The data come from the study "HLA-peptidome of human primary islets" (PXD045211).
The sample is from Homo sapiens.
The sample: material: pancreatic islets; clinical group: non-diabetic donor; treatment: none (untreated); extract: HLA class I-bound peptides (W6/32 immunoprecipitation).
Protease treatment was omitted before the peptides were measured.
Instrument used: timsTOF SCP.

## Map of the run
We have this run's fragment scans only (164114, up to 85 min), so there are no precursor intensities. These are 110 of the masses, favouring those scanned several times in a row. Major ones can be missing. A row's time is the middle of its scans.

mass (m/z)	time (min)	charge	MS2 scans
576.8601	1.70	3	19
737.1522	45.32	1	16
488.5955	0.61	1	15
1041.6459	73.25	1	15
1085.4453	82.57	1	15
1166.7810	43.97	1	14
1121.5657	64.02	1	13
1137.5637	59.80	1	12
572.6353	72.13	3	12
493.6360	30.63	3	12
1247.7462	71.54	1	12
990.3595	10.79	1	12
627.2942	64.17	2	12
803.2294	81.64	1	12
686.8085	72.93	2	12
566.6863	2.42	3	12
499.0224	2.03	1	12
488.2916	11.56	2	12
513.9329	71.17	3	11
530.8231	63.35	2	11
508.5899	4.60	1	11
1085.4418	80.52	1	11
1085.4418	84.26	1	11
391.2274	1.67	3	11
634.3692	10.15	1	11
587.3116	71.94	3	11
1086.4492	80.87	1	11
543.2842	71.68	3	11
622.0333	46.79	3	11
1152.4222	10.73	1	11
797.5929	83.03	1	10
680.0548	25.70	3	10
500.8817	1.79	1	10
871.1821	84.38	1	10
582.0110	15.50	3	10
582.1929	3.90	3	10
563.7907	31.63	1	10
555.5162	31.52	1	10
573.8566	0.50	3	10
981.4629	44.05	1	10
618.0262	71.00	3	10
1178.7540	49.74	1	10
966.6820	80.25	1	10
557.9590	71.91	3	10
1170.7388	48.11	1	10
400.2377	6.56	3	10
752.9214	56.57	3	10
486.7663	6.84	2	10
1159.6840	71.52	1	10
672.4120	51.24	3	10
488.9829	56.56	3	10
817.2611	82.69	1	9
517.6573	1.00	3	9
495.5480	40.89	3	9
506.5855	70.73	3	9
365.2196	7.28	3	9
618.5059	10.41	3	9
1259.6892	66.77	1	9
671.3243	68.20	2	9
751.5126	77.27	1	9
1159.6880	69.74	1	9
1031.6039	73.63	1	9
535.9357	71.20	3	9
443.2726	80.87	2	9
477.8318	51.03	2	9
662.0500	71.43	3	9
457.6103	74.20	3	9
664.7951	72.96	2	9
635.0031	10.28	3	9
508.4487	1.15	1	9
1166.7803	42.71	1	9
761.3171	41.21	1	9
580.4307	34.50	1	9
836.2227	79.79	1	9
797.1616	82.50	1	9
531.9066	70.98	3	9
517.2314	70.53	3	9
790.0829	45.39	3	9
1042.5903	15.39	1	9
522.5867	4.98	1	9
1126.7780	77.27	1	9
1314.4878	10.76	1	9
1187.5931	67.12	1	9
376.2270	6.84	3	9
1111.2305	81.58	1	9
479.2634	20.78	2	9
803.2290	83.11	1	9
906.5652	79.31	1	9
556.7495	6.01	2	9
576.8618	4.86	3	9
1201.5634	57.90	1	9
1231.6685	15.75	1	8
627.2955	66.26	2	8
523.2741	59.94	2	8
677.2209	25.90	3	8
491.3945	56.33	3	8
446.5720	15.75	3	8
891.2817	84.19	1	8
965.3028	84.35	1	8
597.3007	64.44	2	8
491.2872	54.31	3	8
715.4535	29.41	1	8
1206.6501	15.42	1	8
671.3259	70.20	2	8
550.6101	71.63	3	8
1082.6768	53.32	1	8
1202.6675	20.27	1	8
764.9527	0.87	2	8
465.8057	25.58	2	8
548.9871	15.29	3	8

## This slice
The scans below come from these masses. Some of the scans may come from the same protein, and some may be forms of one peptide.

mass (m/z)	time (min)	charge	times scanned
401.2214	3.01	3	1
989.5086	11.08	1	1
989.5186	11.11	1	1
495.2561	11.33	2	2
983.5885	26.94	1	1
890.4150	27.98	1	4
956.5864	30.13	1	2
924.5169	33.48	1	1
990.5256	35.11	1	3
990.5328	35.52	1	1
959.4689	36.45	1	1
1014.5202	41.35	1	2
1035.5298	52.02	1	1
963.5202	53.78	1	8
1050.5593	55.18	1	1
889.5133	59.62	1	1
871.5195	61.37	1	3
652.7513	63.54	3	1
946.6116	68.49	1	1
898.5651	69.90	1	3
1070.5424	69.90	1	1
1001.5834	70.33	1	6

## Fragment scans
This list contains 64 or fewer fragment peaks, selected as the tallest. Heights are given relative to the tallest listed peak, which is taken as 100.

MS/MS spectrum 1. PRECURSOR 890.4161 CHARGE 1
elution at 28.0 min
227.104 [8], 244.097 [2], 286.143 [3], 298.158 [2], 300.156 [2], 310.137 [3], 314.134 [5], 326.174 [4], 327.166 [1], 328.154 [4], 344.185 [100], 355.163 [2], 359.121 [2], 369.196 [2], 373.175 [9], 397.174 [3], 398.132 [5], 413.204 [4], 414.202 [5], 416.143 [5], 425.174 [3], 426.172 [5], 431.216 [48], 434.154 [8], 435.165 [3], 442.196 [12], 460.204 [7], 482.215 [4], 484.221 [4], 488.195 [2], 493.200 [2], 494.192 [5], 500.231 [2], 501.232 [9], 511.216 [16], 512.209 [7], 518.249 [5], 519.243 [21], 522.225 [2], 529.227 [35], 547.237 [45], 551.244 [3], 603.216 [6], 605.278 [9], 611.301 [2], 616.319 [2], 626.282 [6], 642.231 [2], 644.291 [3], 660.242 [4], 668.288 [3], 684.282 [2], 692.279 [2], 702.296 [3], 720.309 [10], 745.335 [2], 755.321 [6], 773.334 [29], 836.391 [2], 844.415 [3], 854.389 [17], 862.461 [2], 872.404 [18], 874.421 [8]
First choice: GIDSSSPEV - confident
Annotated peaks: 344.185 [y3], 431.216 [y4], 518.249 [y5], 605.278 [y6], 720.309 [y7], 286.143 [b3], 373.175 [b4], 460.204 [b5], 547.237 [b6], 644.291 [b7], 773.334 [b8], 326.174 [y3-H2O], 413.204 [y4-H2O], 500.231 [y5-H2O], 702.296 [y7-H2O], 355.163 [b4-H2O], 442.196 [b5-H2O], 529.227 [b6-H2O], 626.282 [b7-H2O], 755.321 [b8-H2O], 519.243 [a6], 745.335 [a8], 872.404 [precursor-H2O], 227.104 [int(PE)], 314.134 [int(SPE)]

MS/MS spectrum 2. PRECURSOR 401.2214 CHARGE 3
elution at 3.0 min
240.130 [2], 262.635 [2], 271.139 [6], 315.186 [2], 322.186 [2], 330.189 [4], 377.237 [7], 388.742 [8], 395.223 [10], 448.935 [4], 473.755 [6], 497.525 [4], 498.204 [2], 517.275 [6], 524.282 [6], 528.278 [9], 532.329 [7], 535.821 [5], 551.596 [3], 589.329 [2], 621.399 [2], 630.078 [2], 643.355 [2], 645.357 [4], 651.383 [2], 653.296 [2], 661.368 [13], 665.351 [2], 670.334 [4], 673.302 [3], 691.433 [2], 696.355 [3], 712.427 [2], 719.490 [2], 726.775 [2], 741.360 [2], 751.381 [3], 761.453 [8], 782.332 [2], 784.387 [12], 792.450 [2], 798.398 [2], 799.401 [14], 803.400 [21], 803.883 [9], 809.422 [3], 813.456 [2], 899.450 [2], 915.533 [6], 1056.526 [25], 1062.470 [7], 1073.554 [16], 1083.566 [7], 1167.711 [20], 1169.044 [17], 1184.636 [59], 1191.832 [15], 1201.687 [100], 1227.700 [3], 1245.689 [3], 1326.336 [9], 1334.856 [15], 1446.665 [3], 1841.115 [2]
First choice: KQFHEAWKK - confident
Annotated peaks: 532.329 [y4], 661.368 [y5], 798.398 [y6], 1073.554 [y8], 271.139 [b4^2], 670.334 [b5], 741.360 [b6], 528.278 [b8^2], 643.355 [y5-H2O], 322.186 [y5-H2O^2], 1056.526 [y8-NH3], 240.130 [b2-NH3], 524.282 [b4-NH3], 262.635 [b4-NH3^2], 653.296 [b5-NH3], 395.223 [precursor-H2O^3]

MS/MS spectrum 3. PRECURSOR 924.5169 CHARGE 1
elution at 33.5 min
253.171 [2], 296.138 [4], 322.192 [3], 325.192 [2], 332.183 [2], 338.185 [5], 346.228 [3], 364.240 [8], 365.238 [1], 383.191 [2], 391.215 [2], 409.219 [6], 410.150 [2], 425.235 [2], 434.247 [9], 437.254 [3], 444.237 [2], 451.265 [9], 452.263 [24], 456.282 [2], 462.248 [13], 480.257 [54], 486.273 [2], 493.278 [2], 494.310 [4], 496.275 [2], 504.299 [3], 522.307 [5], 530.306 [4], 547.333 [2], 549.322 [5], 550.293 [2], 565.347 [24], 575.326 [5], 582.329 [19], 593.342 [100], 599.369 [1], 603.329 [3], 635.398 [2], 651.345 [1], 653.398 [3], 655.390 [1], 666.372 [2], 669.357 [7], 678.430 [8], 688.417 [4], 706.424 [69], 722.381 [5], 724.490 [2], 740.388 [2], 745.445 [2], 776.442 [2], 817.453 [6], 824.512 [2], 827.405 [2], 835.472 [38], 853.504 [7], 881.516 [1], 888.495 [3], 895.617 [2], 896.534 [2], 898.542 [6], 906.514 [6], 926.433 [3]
First choice: ALASHLIEA - confident
Annotated peaks: 332.183 [y3], 582.329 [y5], 669.357 [y6], 740.388 [y7], 480.257 [b5], 593.342 [b6], 706.424 [b7], 835.472 [b8], 651.345 [y6-H2O], 722.381 [y7-H2O], 325.192 [b4-H2O], 462.248 [b5-H2O], 575.326 [b6-H2O], 688.417 [b7-H2O], 817.453 [b8-H2O], 452.263 [a5], 565.347 [a6], 678.430 [a7], 906.514 [precursor-H2O], 296.138 [int(ASH)], 338.185 [int(SHL)], 364.240 [int(HLI)], 409.219 [int(LASH)], 451.265 [int(SHLI)], 493.278 [int(HLIE)], 365.238 [int(HLI) iso1]

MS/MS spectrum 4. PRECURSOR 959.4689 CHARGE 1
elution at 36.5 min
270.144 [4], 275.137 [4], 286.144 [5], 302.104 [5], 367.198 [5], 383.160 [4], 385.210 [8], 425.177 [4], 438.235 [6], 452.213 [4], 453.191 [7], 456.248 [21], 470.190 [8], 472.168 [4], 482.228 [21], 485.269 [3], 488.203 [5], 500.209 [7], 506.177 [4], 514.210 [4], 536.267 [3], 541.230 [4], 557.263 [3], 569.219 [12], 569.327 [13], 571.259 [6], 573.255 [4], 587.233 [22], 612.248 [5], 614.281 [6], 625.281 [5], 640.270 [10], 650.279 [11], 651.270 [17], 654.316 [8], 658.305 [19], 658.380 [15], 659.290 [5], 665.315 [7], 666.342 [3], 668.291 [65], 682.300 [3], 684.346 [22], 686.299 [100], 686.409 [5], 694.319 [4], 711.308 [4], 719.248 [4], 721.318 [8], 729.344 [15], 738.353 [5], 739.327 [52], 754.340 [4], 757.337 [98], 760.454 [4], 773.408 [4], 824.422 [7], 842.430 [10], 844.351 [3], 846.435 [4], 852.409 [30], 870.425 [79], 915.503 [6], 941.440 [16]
First choice: GEDPTSVAIA - confident
Annotated peaks: 658.380 [y7], 773.408 [y8], 302.104 [b3], 500.209 [b5], 587.233 [b6], 686.299 [b7], 757.337 [b8], 870.425 [b9], 569.219 [b6-H2O], 668.291 [b7-H2O], 739.327 [b8-H2O], 852.409 [b9-H2O], 658.305 [a7], 729.344 [a8], 842.430 [a9], 286.144 [int(PTS)], 385.210 [int(PTSV)], 456.248 [int(PTSVA)], 569.327 [int(PTSVAI)]

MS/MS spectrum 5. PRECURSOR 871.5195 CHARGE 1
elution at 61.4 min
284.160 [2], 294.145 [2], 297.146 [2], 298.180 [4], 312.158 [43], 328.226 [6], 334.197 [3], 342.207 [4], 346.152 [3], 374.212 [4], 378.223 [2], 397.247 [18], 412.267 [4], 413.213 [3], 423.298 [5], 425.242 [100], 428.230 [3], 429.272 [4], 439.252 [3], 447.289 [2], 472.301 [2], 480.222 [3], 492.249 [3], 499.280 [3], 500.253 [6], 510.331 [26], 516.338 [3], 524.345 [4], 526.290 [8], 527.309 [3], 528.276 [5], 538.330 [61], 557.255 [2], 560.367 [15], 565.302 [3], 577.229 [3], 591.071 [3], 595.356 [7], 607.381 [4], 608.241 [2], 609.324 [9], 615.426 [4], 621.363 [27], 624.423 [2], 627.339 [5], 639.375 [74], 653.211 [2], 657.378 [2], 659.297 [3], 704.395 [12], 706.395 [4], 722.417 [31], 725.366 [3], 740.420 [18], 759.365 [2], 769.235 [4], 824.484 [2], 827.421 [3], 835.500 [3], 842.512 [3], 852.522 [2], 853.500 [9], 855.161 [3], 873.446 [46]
First choice: DPVILTTI - confident
Annotated peaks: 334.197 [y3], 447.289 [y4], 560.367 [y5], 312.158 [b3], 425.242 [b4], 538.330 [b5], 639.375 [b6], 740.420 [b7], 429.272 [y4-H2O], 621.363 [b6-H2O], 722.417 [b7-H2O], 284.160 [a3], 397.247 [a4], 510.331 [a5], 853.500 [precursor-H2O], 328.226 [int(ILT)], 423.298 [int(PVIL)], 524.345 [int(PVILT)]

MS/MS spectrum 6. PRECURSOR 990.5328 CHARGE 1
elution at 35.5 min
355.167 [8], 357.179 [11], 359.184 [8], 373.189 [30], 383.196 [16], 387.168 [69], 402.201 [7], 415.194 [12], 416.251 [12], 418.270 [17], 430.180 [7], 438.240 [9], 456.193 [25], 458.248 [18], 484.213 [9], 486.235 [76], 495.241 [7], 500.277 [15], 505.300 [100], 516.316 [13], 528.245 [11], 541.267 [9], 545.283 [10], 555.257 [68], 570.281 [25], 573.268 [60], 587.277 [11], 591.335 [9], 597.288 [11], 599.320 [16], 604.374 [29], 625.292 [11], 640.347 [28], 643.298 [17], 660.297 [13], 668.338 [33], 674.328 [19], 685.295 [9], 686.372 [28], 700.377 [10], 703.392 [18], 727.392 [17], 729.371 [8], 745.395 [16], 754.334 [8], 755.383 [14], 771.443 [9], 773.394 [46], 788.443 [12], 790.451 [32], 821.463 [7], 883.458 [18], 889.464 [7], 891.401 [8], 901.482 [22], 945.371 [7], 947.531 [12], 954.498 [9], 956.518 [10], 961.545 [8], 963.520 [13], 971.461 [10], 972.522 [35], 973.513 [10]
First choice: AEWVSLSKA - confident
Annotated peaks: 418.270 [y4], 505.300 [y5], 604.374 [y6], 790.451 [y7], 387.168 [b3], 486.235 [b4], 573.268 [b5], 773.394 [b7], 901.482 [b8], 555.257 [b5-H2O], 668.338 [b6-H2O], 755.383 [b7-H2O], 883.458 [b8-H2O], 458.248 [a4], 545.283 [a5], 745.395 [a7], 972.522 [precursor-H2O], 973.513 [precursor-NH3], 373.189 [int(WVS)], 415.194 [int(EWV)], 416.251 [int(SLSK)]

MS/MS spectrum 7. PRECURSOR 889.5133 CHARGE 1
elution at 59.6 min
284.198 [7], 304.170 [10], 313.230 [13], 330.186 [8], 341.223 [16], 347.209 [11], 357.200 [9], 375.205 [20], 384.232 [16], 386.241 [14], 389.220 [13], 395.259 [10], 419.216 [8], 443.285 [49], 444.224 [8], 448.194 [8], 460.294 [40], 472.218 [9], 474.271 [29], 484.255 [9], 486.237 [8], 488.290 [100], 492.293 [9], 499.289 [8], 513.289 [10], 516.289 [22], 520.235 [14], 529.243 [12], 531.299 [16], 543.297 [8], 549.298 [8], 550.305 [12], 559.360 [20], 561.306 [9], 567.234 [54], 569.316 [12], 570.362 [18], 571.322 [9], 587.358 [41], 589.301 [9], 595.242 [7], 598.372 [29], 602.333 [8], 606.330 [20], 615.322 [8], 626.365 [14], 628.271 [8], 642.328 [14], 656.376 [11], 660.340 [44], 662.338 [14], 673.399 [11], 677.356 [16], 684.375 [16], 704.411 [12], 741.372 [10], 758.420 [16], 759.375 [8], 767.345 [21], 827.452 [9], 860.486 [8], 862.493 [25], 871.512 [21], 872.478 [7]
First choice: VLAGFVNGL - confident
Annotated peaks: 549.298 [y5], 606.330 [y6], 677.356 [y7], 284.198 [b3], 341.223 [b4], 488.290 [b5], 587.358 [b6], 758.420 [b8], 384.232 [y4-H2O], 589.301 [y6-NH3], 660.340 [y7-NH3], 684.375 [b7-NH3], 313.230 [a4], 460.294 [a5], 559.360 [a6], 871.512 [precursor-H2O], 872.478 [precursor-NH3], 304.170 [int(GFV)], 375.205 [int(AGFV)], 389.220 [int(LAGF)]

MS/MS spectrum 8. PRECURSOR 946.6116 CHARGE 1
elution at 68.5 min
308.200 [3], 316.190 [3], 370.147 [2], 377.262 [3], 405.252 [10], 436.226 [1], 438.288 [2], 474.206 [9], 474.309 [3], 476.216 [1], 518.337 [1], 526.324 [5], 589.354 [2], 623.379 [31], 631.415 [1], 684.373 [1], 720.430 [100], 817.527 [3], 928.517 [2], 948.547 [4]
First choice: LLPPPLPSL - confident
Annotated peaks: 316.190 [y3], 526.324 [y5], 623.379 [y6], 720.430 [y7], 518.337 [b5], 631.415 [b6], 308.200 [int(LPP)], 405.252 [int(LPPP)]

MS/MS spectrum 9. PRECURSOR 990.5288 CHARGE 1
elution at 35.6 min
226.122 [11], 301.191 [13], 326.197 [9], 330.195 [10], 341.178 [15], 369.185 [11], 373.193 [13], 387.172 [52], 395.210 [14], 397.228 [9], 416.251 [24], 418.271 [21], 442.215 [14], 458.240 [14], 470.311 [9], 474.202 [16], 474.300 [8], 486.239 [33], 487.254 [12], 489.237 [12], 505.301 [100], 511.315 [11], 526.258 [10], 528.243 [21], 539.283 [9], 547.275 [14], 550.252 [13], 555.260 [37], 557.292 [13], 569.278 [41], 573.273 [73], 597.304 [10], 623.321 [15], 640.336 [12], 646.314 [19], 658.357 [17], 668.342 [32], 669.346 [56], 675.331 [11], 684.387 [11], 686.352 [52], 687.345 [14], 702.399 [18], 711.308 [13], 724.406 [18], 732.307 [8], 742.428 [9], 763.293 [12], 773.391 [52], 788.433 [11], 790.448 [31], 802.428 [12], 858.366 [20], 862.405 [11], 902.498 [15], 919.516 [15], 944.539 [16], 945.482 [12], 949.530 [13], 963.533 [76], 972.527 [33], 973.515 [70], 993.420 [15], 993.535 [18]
Same precursor as scan 6 and at about the same time. The peaks in common include that scan's b3, b4, b5, b7, y4, y5 and y7.
First choice: AEWVSLSKA - confident
Annotated peaks: 418.271 [y4], 505.301 [y5], 790.448 [y7], 919.516 [y8], 387.172 [b3], 486.239 [b4], 573.273 [b5], 686.352 [b6], 773.391 [b7], 555.260 [b5-H2O], 668.342 [b6-H2O], 458.240 [a4], 658.357 [a6], 972.527 [precursor-H2O], 973.515 [precursor-NH3], 373.193 [int(WVS)], 416.251 [int(SLSK)], 687.345 [b6 iso1]

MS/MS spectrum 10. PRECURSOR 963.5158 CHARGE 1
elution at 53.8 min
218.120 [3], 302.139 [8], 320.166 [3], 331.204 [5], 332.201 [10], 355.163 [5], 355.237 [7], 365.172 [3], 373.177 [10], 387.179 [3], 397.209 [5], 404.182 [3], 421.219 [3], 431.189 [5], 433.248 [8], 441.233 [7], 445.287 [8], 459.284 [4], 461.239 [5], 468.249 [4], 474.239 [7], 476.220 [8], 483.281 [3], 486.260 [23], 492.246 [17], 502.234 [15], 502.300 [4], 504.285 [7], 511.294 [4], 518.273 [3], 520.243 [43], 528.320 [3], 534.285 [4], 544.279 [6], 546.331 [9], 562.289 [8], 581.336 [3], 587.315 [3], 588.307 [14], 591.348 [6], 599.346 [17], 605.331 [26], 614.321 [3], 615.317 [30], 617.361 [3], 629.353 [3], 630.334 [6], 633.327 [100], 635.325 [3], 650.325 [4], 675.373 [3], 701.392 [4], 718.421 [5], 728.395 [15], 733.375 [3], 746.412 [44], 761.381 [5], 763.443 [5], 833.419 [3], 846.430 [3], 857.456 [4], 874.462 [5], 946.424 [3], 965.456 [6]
First choice: AETAFLIQA - confident
Annotated peaks: 218.120 [y2], 331.204 [y3], 591.348 [y5], 763.443 [y7], 302.139 [b3], 373.177 [b4], 520.243 [b5], 633.327 [b6], 746.412 [b7], 874.462 [b8], 355.163 [b4-H2O], 502.234 [b5-H2O], 615.317 [b6-H2O], 728.395 [b7-H2O], 857.456 [b8-NH3], 492.246 [a5], 605.331 [a6], 718.421 [a7], 320.166 [int(TAF)], 332.201 [int(AFL)], 355.237 [int(LIQ)], 433.248 [int(TAFL)], 445.287 [int(AFLI)], 502.300 [int(FLIQ)]

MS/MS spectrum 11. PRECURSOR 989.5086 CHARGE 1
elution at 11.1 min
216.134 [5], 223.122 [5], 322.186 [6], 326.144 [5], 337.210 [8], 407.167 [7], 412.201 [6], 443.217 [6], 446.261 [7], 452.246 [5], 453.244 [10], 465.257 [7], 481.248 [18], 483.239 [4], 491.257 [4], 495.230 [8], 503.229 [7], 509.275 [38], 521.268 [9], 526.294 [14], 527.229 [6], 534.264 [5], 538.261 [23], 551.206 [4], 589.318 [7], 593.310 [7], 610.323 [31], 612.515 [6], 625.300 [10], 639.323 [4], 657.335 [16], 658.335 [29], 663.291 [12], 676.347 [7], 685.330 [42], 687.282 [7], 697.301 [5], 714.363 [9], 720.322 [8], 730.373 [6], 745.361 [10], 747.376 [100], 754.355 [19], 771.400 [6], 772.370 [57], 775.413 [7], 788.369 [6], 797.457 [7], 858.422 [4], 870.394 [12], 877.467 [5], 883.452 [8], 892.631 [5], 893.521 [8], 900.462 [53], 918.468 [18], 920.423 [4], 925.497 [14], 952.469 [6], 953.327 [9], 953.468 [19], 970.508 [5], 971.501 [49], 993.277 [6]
First choice: LEHTGFSKA - confident
Annotated peaks: 452.246 [y4], 509.275 [y5], 610.323 [y6], 747.376 [y7], 481.248 [b4], 538.261 [b5], 685.330 [b6], 772.370 [b7], 900.462 [b8], 491.257 [y5-H2O], 593.310 [y6-NH3], 730.373 [y7-NH3], 858.422 [y8-H2O], 754.355 [b7-H2O], 883.452 [b8-NH3], 453.244 [a4], 657.335 [a6], 971.501 [precursor-H2O], 216.134 [int(SK)]

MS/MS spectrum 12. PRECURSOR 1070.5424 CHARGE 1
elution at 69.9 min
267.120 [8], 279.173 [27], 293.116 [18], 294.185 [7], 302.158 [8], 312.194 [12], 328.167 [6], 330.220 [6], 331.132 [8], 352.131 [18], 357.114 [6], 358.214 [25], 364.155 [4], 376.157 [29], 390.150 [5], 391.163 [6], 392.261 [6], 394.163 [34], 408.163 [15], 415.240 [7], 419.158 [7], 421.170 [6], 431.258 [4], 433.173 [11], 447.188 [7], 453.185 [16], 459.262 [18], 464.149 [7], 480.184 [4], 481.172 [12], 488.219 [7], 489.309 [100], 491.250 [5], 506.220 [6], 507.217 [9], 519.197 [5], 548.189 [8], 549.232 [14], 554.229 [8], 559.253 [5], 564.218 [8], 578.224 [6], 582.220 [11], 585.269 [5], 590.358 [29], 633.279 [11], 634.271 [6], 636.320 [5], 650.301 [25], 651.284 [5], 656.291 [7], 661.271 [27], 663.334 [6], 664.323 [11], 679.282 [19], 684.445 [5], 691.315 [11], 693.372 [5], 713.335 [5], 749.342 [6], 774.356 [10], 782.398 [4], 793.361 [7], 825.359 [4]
First choice: GMYETPLFL - confident
Annotated peaks: 279.173 [y2], 392.261 [y3], 489.309 [y4], 590.358 [y5], 352.131 [b3], 481.172 [b4], 582.220 [b5], 679.282 [b6], 564.218 [b5-H2O], 661.271 [b6-H2O], 774.356 [b7-H2O], 453.185 [a4], 554.229 [a5], 651.284 [a6], 294.185 [int(TPL-H2O)], 312.194 [int(TPL)], 358.214 [int(PLF)], 376.157 [int(YET-H2O)], 394.163 [int(YET)], 459.262 [int(TPLF)]

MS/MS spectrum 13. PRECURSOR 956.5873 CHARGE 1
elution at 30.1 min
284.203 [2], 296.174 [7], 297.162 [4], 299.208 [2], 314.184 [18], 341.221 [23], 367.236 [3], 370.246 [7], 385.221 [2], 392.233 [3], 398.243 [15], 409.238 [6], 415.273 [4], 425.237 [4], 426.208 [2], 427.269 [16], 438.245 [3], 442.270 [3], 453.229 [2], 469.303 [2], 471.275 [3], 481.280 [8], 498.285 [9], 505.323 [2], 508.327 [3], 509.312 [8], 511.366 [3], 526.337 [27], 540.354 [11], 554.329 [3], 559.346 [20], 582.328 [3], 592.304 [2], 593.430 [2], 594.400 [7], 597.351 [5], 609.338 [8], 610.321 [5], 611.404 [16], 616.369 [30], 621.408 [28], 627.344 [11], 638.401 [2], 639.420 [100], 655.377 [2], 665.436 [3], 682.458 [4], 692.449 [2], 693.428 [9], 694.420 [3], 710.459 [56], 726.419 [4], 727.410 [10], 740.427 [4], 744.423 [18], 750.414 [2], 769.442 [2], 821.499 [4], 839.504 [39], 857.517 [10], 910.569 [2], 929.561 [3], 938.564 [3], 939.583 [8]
First choice: VLQGKLAEV - confident
Annotated peaks: 559.346 [y5], 616.369 [y6], 744.423 [y7], 857.517 [y8], 341.221 [b3], 398.243 [b4], 526.337 [b5], 639.420 [b6], 710.459 [b7], 839.504 [b8], 726.419 [y7-H2O], 727.410 [y7-NH3], 508.327 [b5-H2O], 509.312 [b5-NH3], 621.408 [b6-H2O], 692.449 [b7-H2O], 693.428 [b7-NH3], 821.499 [b8-H2O], 370.246 [a4], 682.458 [a7], 938.564 [precursor-H2O], 299.208 [int(GKL)], 314.184 [int(QGK)], 427.269 [int(LQGK)], 442.270 [int(KLAE)], 694.420 [b7-NH3 iso1]

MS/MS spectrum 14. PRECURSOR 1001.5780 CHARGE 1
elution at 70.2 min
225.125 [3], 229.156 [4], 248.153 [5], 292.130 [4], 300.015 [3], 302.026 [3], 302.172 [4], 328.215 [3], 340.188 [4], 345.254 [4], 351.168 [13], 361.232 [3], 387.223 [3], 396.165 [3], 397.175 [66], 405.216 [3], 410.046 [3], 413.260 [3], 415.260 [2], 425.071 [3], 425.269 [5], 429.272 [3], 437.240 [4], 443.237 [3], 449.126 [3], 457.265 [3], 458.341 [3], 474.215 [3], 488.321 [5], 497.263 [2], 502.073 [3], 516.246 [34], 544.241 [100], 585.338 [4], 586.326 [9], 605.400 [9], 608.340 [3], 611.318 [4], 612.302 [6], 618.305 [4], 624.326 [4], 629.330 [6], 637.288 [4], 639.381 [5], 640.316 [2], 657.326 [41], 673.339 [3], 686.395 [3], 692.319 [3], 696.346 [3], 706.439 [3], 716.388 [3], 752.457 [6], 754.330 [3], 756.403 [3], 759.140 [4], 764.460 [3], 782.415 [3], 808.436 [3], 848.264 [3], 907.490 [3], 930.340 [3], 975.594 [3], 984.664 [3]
First choice: [Gln->pyro-Glu]-QIGDFLVKV - confident
Annotated peaks: 345.254 [y3], 458.341 [y4], 605.400 [y5], 225.125 [b2], 397.175 [b4], 544.241 [b5], 657.326 [b6], 756.403 [b7], 640.316 [b6-NH3], 516.246 [a5], 629.330 [a6], 488.321 [int(FLVK)]

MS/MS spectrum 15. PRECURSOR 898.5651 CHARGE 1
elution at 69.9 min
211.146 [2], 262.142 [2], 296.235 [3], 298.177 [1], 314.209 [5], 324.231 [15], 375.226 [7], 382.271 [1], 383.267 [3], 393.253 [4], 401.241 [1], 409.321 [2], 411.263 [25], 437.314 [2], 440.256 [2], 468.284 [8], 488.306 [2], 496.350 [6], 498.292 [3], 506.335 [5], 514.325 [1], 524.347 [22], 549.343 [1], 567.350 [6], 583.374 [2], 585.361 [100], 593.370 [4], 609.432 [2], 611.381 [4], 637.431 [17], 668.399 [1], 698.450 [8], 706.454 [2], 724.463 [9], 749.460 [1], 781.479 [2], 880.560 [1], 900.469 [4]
First choice: SLIPIISGV - confident
Annotated peaks: 262.142 [y3], 375.226 [y4], 488.306 [y5], 585.361 [y6], 698.450 [y7], 314.209 [b3], 411.263 [b4], 524.347 [b5], 637.431 [b6], 724.463 [b7], 781.479 [b8], 567.350 [y6-H2O], 393.253 [b4-H2O], 506.335 [b5-H2O], 706.454 [b7-H2O], 383.267 [a4], 496.350 [a5], 609.432 [a6], 880.560 [precursor-H2O], 211.146 [int(IP)], 324.231 [int(LIP)], 437.314 [int(LIPI)], 468.284 [int(PIISG)]

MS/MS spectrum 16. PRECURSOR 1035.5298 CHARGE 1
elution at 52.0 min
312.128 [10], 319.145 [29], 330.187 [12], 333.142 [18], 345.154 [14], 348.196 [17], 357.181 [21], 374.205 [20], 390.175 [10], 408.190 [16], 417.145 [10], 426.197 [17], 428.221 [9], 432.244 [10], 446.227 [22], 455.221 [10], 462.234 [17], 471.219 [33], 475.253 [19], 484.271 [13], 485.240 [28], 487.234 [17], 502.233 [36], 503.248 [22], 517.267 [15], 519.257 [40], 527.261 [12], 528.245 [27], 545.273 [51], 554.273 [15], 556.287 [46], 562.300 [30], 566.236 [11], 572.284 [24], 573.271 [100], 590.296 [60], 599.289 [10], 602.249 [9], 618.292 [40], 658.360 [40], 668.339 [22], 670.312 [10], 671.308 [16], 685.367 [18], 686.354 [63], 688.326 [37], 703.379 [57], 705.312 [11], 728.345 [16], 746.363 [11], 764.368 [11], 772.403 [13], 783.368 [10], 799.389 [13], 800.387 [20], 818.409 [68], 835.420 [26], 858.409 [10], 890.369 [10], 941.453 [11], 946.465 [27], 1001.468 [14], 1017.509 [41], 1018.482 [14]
First choice: SLFNGALDQA - confident
Annotated peaks: 333.142 [y3], 446.227 [y4], 517.267 [y5], 688.326 [y7], 348.196 [b3], 462.234 [b4], 519.257 [b5], 590.296 [b6], 703.379 [b7], 818.409 [b8], 946.465 [b9], 428.221 [y4-H2O], 670.312 [y7-H2O], 671.308 [y7-NH3], 502.233 [b5-NH3], 572.284 [b6-H2O], 573.271 [b6-NH3], 685.367 [b7-H2O], 686.354 [b7-NH3], 800.387 [b8-H2O], 562.300 [a6], 1017.509 [precursor-H2O], 1018.482 [precursor-NH3], 319.145 [int(FNG)], 357.181 [int(LDQ)], 390.175 [int(FNGA)]

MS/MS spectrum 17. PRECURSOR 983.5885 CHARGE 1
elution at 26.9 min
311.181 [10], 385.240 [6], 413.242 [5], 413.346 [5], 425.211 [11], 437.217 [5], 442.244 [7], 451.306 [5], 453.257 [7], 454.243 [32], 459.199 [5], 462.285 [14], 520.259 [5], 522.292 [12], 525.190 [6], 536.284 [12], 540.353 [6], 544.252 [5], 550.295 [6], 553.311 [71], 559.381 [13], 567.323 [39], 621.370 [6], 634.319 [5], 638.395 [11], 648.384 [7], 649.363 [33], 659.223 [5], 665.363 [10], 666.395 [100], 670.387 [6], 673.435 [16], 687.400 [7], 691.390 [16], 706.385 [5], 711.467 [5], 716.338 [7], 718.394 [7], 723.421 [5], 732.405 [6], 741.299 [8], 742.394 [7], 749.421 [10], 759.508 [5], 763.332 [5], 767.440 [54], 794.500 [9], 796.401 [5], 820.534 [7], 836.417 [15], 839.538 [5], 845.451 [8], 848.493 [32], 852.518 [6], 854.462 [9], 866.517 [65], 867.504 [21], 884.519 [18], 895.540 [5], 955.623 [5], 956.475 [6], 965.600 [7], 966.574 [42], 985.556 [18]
First choice: VPNNKITVV - confident
Annotated peaks: 559.381 [y5], 673.435 [y6], 884.519 [y8], 425.211 [b4], 553.311 [b5], 666.395 [b6], 767.440 [b7], 866.517 [b8], 867.504 [y8-NH3], 536.284 [b5-NH3], 648.384 [b6-H2O], 649.363 [b6-NH3], 749.421 [b7-H2O], 848.493 [b8-H2O], 638.395 [a6], 965.600 [precursor-H2O], 966.574 [precursor-NH3], 454.243 [int(PNNK)], 567.323 [int(PNNKI)]

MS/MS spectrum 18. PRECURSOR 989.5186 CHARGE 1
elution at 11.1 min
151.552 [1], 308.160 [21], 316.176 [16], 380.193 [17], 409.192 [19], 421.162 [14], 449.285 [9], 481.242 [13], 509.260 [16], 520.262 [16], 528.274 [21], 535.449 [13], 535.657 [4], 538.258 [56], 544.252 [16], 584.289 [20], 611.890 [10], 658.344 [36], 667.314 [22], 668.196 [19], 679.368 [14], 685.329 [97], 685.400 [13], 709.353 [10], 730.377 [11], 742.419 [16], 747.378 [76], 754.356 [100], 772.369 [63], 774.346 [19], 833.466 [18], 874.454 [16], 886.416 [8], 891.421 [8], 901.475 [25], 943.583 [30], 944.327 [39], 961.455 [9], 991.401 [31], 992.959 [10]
Same precursor as scan 11 and at about the same time. Recurring here: scan 11's b4, b5, b6, b7 and y7.
First choice: LEHTGFSKA - confident
Annotated peaks: 509.260 [y5], 747.378 [y7], 380.193 [b3], 481.242 [b4], 538.258 [b5], 685.329 [b6], 772.369 [b7], 520.262 [b5-H2O], 667.314 [b6-H2O], 754.356 [b7-H2O]

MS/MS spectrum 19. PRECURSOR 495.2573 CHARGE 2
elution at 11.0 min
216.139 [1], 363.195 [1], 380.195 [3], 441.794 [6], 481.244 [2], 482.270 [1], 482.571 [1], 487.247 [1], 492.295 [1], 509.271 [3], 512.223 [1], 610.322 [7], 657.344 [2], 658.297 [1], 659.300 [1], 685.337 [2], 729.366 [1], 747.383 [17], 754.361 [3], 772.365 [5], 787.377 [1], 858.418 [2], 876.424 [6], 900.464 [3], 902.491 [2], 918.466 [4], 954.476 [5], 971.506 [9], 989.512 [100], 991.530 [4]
Same neutral mass as scan 11, at another charge and at about the same time. Shared peaks include that scan's b4, b6, b7, b8, y5, y6 and y7.
First choice: LEHTGFSKA - confident
Annotated peaks: 509.271 [y5], 610.322 [y6], 747.383 [y7], 876.424 [y8], 380.195 [b3], 481.244 [b4], 685.337 [b6], 772.365 [b7], 900.464 [b8], 729.366 [y7-H2O], 858.418 [y8-H2O], 754.361 [b7-H2O], 657.344 [a6], 989.512 [precursor]

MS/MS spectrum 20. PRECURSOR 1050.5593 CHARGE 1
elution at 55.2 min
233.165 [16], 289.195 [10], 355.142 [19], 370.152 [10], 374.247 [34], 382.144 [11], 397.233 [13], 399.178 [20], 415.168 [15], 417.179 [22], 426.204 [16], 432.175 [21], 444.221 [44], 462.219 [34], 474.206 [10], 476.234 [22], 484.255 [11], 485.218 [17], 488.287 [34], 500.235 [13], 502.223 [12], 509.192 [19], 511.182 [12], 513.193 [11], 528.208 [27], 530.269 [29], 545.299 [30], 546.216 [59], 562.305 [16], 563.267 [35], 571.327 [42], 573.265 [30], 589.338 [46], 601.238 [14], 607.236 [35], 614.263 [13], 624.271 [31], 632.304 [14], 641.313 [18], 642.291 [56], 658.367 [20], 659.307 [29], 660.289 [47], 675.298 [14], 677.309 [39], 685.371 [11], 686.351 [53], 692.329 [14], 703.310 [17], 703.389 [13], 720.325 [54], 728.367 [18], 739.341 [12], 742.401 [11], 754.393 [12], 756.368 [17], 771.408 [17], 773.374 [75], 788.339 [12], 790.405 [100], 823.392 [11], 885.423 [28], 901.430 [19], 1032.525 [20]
First choice: FLINTNSEL - fairly confident
Annotated peaks: 462.219 [y4], 563.267 [y5], 677.309 [y6], 374.247 [b3], 488.287 [b4], 589.338 [b5], 703.389 [b6], 790.405 [b7], 659.307 [y6-H2O], 660.289 [y6-NH3], 571.327 [b5-H2O], 685.371 [b6-H2O], 686.351 [b6-NH3], 773.374 [b7-NH3], 901.430 [b8-H2O], 233.165 [a2], 1032.525 [precursor-H2O], 417.179 [int(NTNS)], 432.175 [int(TNSE)]

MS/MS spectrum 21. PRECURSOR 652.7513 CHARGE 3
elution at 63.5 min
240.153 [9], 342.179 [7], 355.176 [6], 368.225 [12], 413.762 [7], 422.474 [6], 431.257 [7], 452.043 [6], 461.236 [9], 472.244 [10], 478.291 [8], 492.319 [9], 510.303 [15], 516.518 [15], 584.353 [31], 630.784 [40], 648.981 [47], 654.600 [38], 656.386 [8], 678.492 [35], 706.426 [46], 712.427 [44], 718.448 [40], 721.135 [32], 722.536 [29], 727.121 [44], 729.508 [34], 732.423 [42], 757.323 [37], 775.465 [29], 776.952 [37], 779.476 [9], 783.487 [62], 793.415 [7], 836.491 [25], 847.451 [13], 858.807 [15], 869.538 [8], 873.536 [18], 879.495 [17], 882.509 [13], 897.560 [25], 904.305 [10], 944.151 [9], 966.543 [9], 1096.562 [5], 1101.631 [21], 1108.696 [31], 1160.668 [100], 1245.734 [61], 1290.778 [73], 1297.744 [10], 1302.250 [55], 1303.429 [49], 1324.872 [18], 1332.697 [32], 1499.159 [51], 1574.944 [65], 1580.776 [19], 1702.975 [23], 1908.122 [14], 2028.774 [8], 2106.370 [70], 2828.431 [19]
First choice: not identified

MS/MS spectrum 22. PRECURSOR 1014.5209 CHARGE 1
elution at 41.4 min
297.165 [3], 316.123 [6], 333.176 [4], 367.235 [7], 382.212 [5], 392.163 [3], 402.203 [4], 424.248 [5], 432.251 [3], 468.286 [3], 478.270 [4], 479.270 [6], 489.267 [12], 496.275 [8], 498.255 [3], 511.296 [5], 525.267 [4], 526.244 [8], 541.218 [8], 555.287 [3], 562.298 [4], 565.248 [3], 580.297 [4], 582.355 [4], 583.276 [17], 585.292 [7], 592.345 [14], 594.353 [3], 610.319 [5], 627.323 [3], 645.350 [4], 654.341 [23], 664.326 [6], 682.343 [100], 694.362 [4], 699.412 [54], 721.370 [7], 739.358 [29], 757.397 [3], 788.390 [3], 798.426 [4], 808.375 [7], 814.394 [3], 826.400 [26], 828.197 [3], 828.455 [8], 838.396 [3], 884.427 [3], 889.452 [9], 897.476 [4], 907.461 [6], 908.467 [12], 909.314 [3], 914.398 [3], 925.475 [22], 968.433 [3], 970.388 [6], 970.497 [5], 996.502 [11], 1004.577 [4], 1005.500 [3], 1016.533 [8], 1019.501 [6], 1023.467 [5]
First choice: GEEPLGVGSVA - confident
Annotated peaks: 333.176 [y4], 432.251 [y5], 489.267 [y6], 699.412 [y8], 828.455 [y9], 316.123 [b3], 526.244 [b5], 583.276 [b6], 682.343 [b7], 739.358 [b8], 826.400 [b9], 925.475 [b10], 565.248 [b6-H2O], 664.326 [b7-H2O], 721.370 [b8-H2O], 808.375 [b9-H2O], 907.461 [b10-H2O], 498.255 [a5], 555.287 [a6], 654.341 [a7], 897.476 [a10], 996.502 [precursor-H2O], 367.235 [int(PLGV)], 511.296 [int(PLGVGS)]

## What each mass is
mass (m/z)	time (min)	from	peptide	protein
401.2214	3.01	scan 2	KQFHEAWKK	MACF1
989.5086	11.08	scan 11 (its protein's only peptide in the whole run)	LEHTGFSKA	IREB2 (rests on one peptide)
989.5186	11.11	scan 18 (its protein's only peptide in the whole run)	LEHTGFSKA	IREB2 (rests on one peptide)
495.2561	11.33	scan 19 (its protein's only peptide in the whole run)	LEHTGFSKA	IREB2 (rests on one peptide)
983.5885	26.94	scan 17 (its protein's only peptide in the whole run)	VPNNKITVV	LDHB (rests on one peptide)
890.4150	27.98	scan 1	GIDSSSPEV	PCBP1
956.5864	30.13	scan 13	VLQGKLAEV	MACF1
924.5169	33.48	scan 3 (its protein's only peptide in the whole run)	ALASHLIEA	EHD2 (rests on one peptide)
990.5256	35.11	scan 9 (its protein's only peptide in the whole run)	AEWVSLSKA	ATP5PD (rests on one peptide)
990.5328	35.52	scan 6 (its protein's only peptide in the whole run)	AEWVSLSKA	ATP5PD (rests on one peptide)
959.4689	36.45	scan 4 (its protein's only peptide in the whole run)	GEDPTSVAIA	USF1 (rests on one peptide)
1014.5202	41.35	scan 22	GEEPLGVGSVA	HARS1
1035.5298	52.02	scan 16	SLFNGALDQA	SLC30A7
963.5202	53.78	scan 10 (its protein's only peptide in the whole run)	AETAFLIQA	PNLIPRP2 (rests on one peptide)
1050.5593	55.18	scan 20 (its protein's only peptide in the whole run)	FLINTNSEL	PDE4C (or a close relative) (rests on one peptide)
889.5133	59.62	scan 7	VLAGFVNGL	SLC30A7
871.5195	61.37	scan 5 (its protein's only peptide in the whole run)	DPVILTTI	USP24 (rests on one peptide)
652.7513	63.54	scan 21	unknown	-
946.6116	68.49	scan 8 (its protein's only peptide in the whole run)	LLPPPLPSL	SERAC1 (rests on one peptide)
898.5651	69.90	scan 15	SLIPIISGV	SLC35E1
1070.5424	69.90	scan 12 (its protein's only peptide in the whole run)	GMYETPLFL	TPR (rests on one peptide)
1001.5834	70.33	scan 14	[Gln->pyro-Glu]-QIGDFLVKV	HARS1

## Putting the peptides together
- Scans 2 and 13: 2 peptides of Microtubule-actin cross-linking factor 1, isoforms 1/2/3/4/5 (MACF1, Q9UPN3). These scans cover residues 4190-4198 and 6554-6562 of its 7388 residues.
- Scans 7 and 16: 2 peptides of Zinc transporter 7 (SLC30A7, Q8NEW0). These scans cover residues 105-113 and 177-186 of its 376 residues.
- Scans 14 and 22: 2 peptides of Histidine--tRNA ligase, cytoplasmic (HARS1, P12081). These scans cover residues 203-211 and 348-358 of its 509 residues.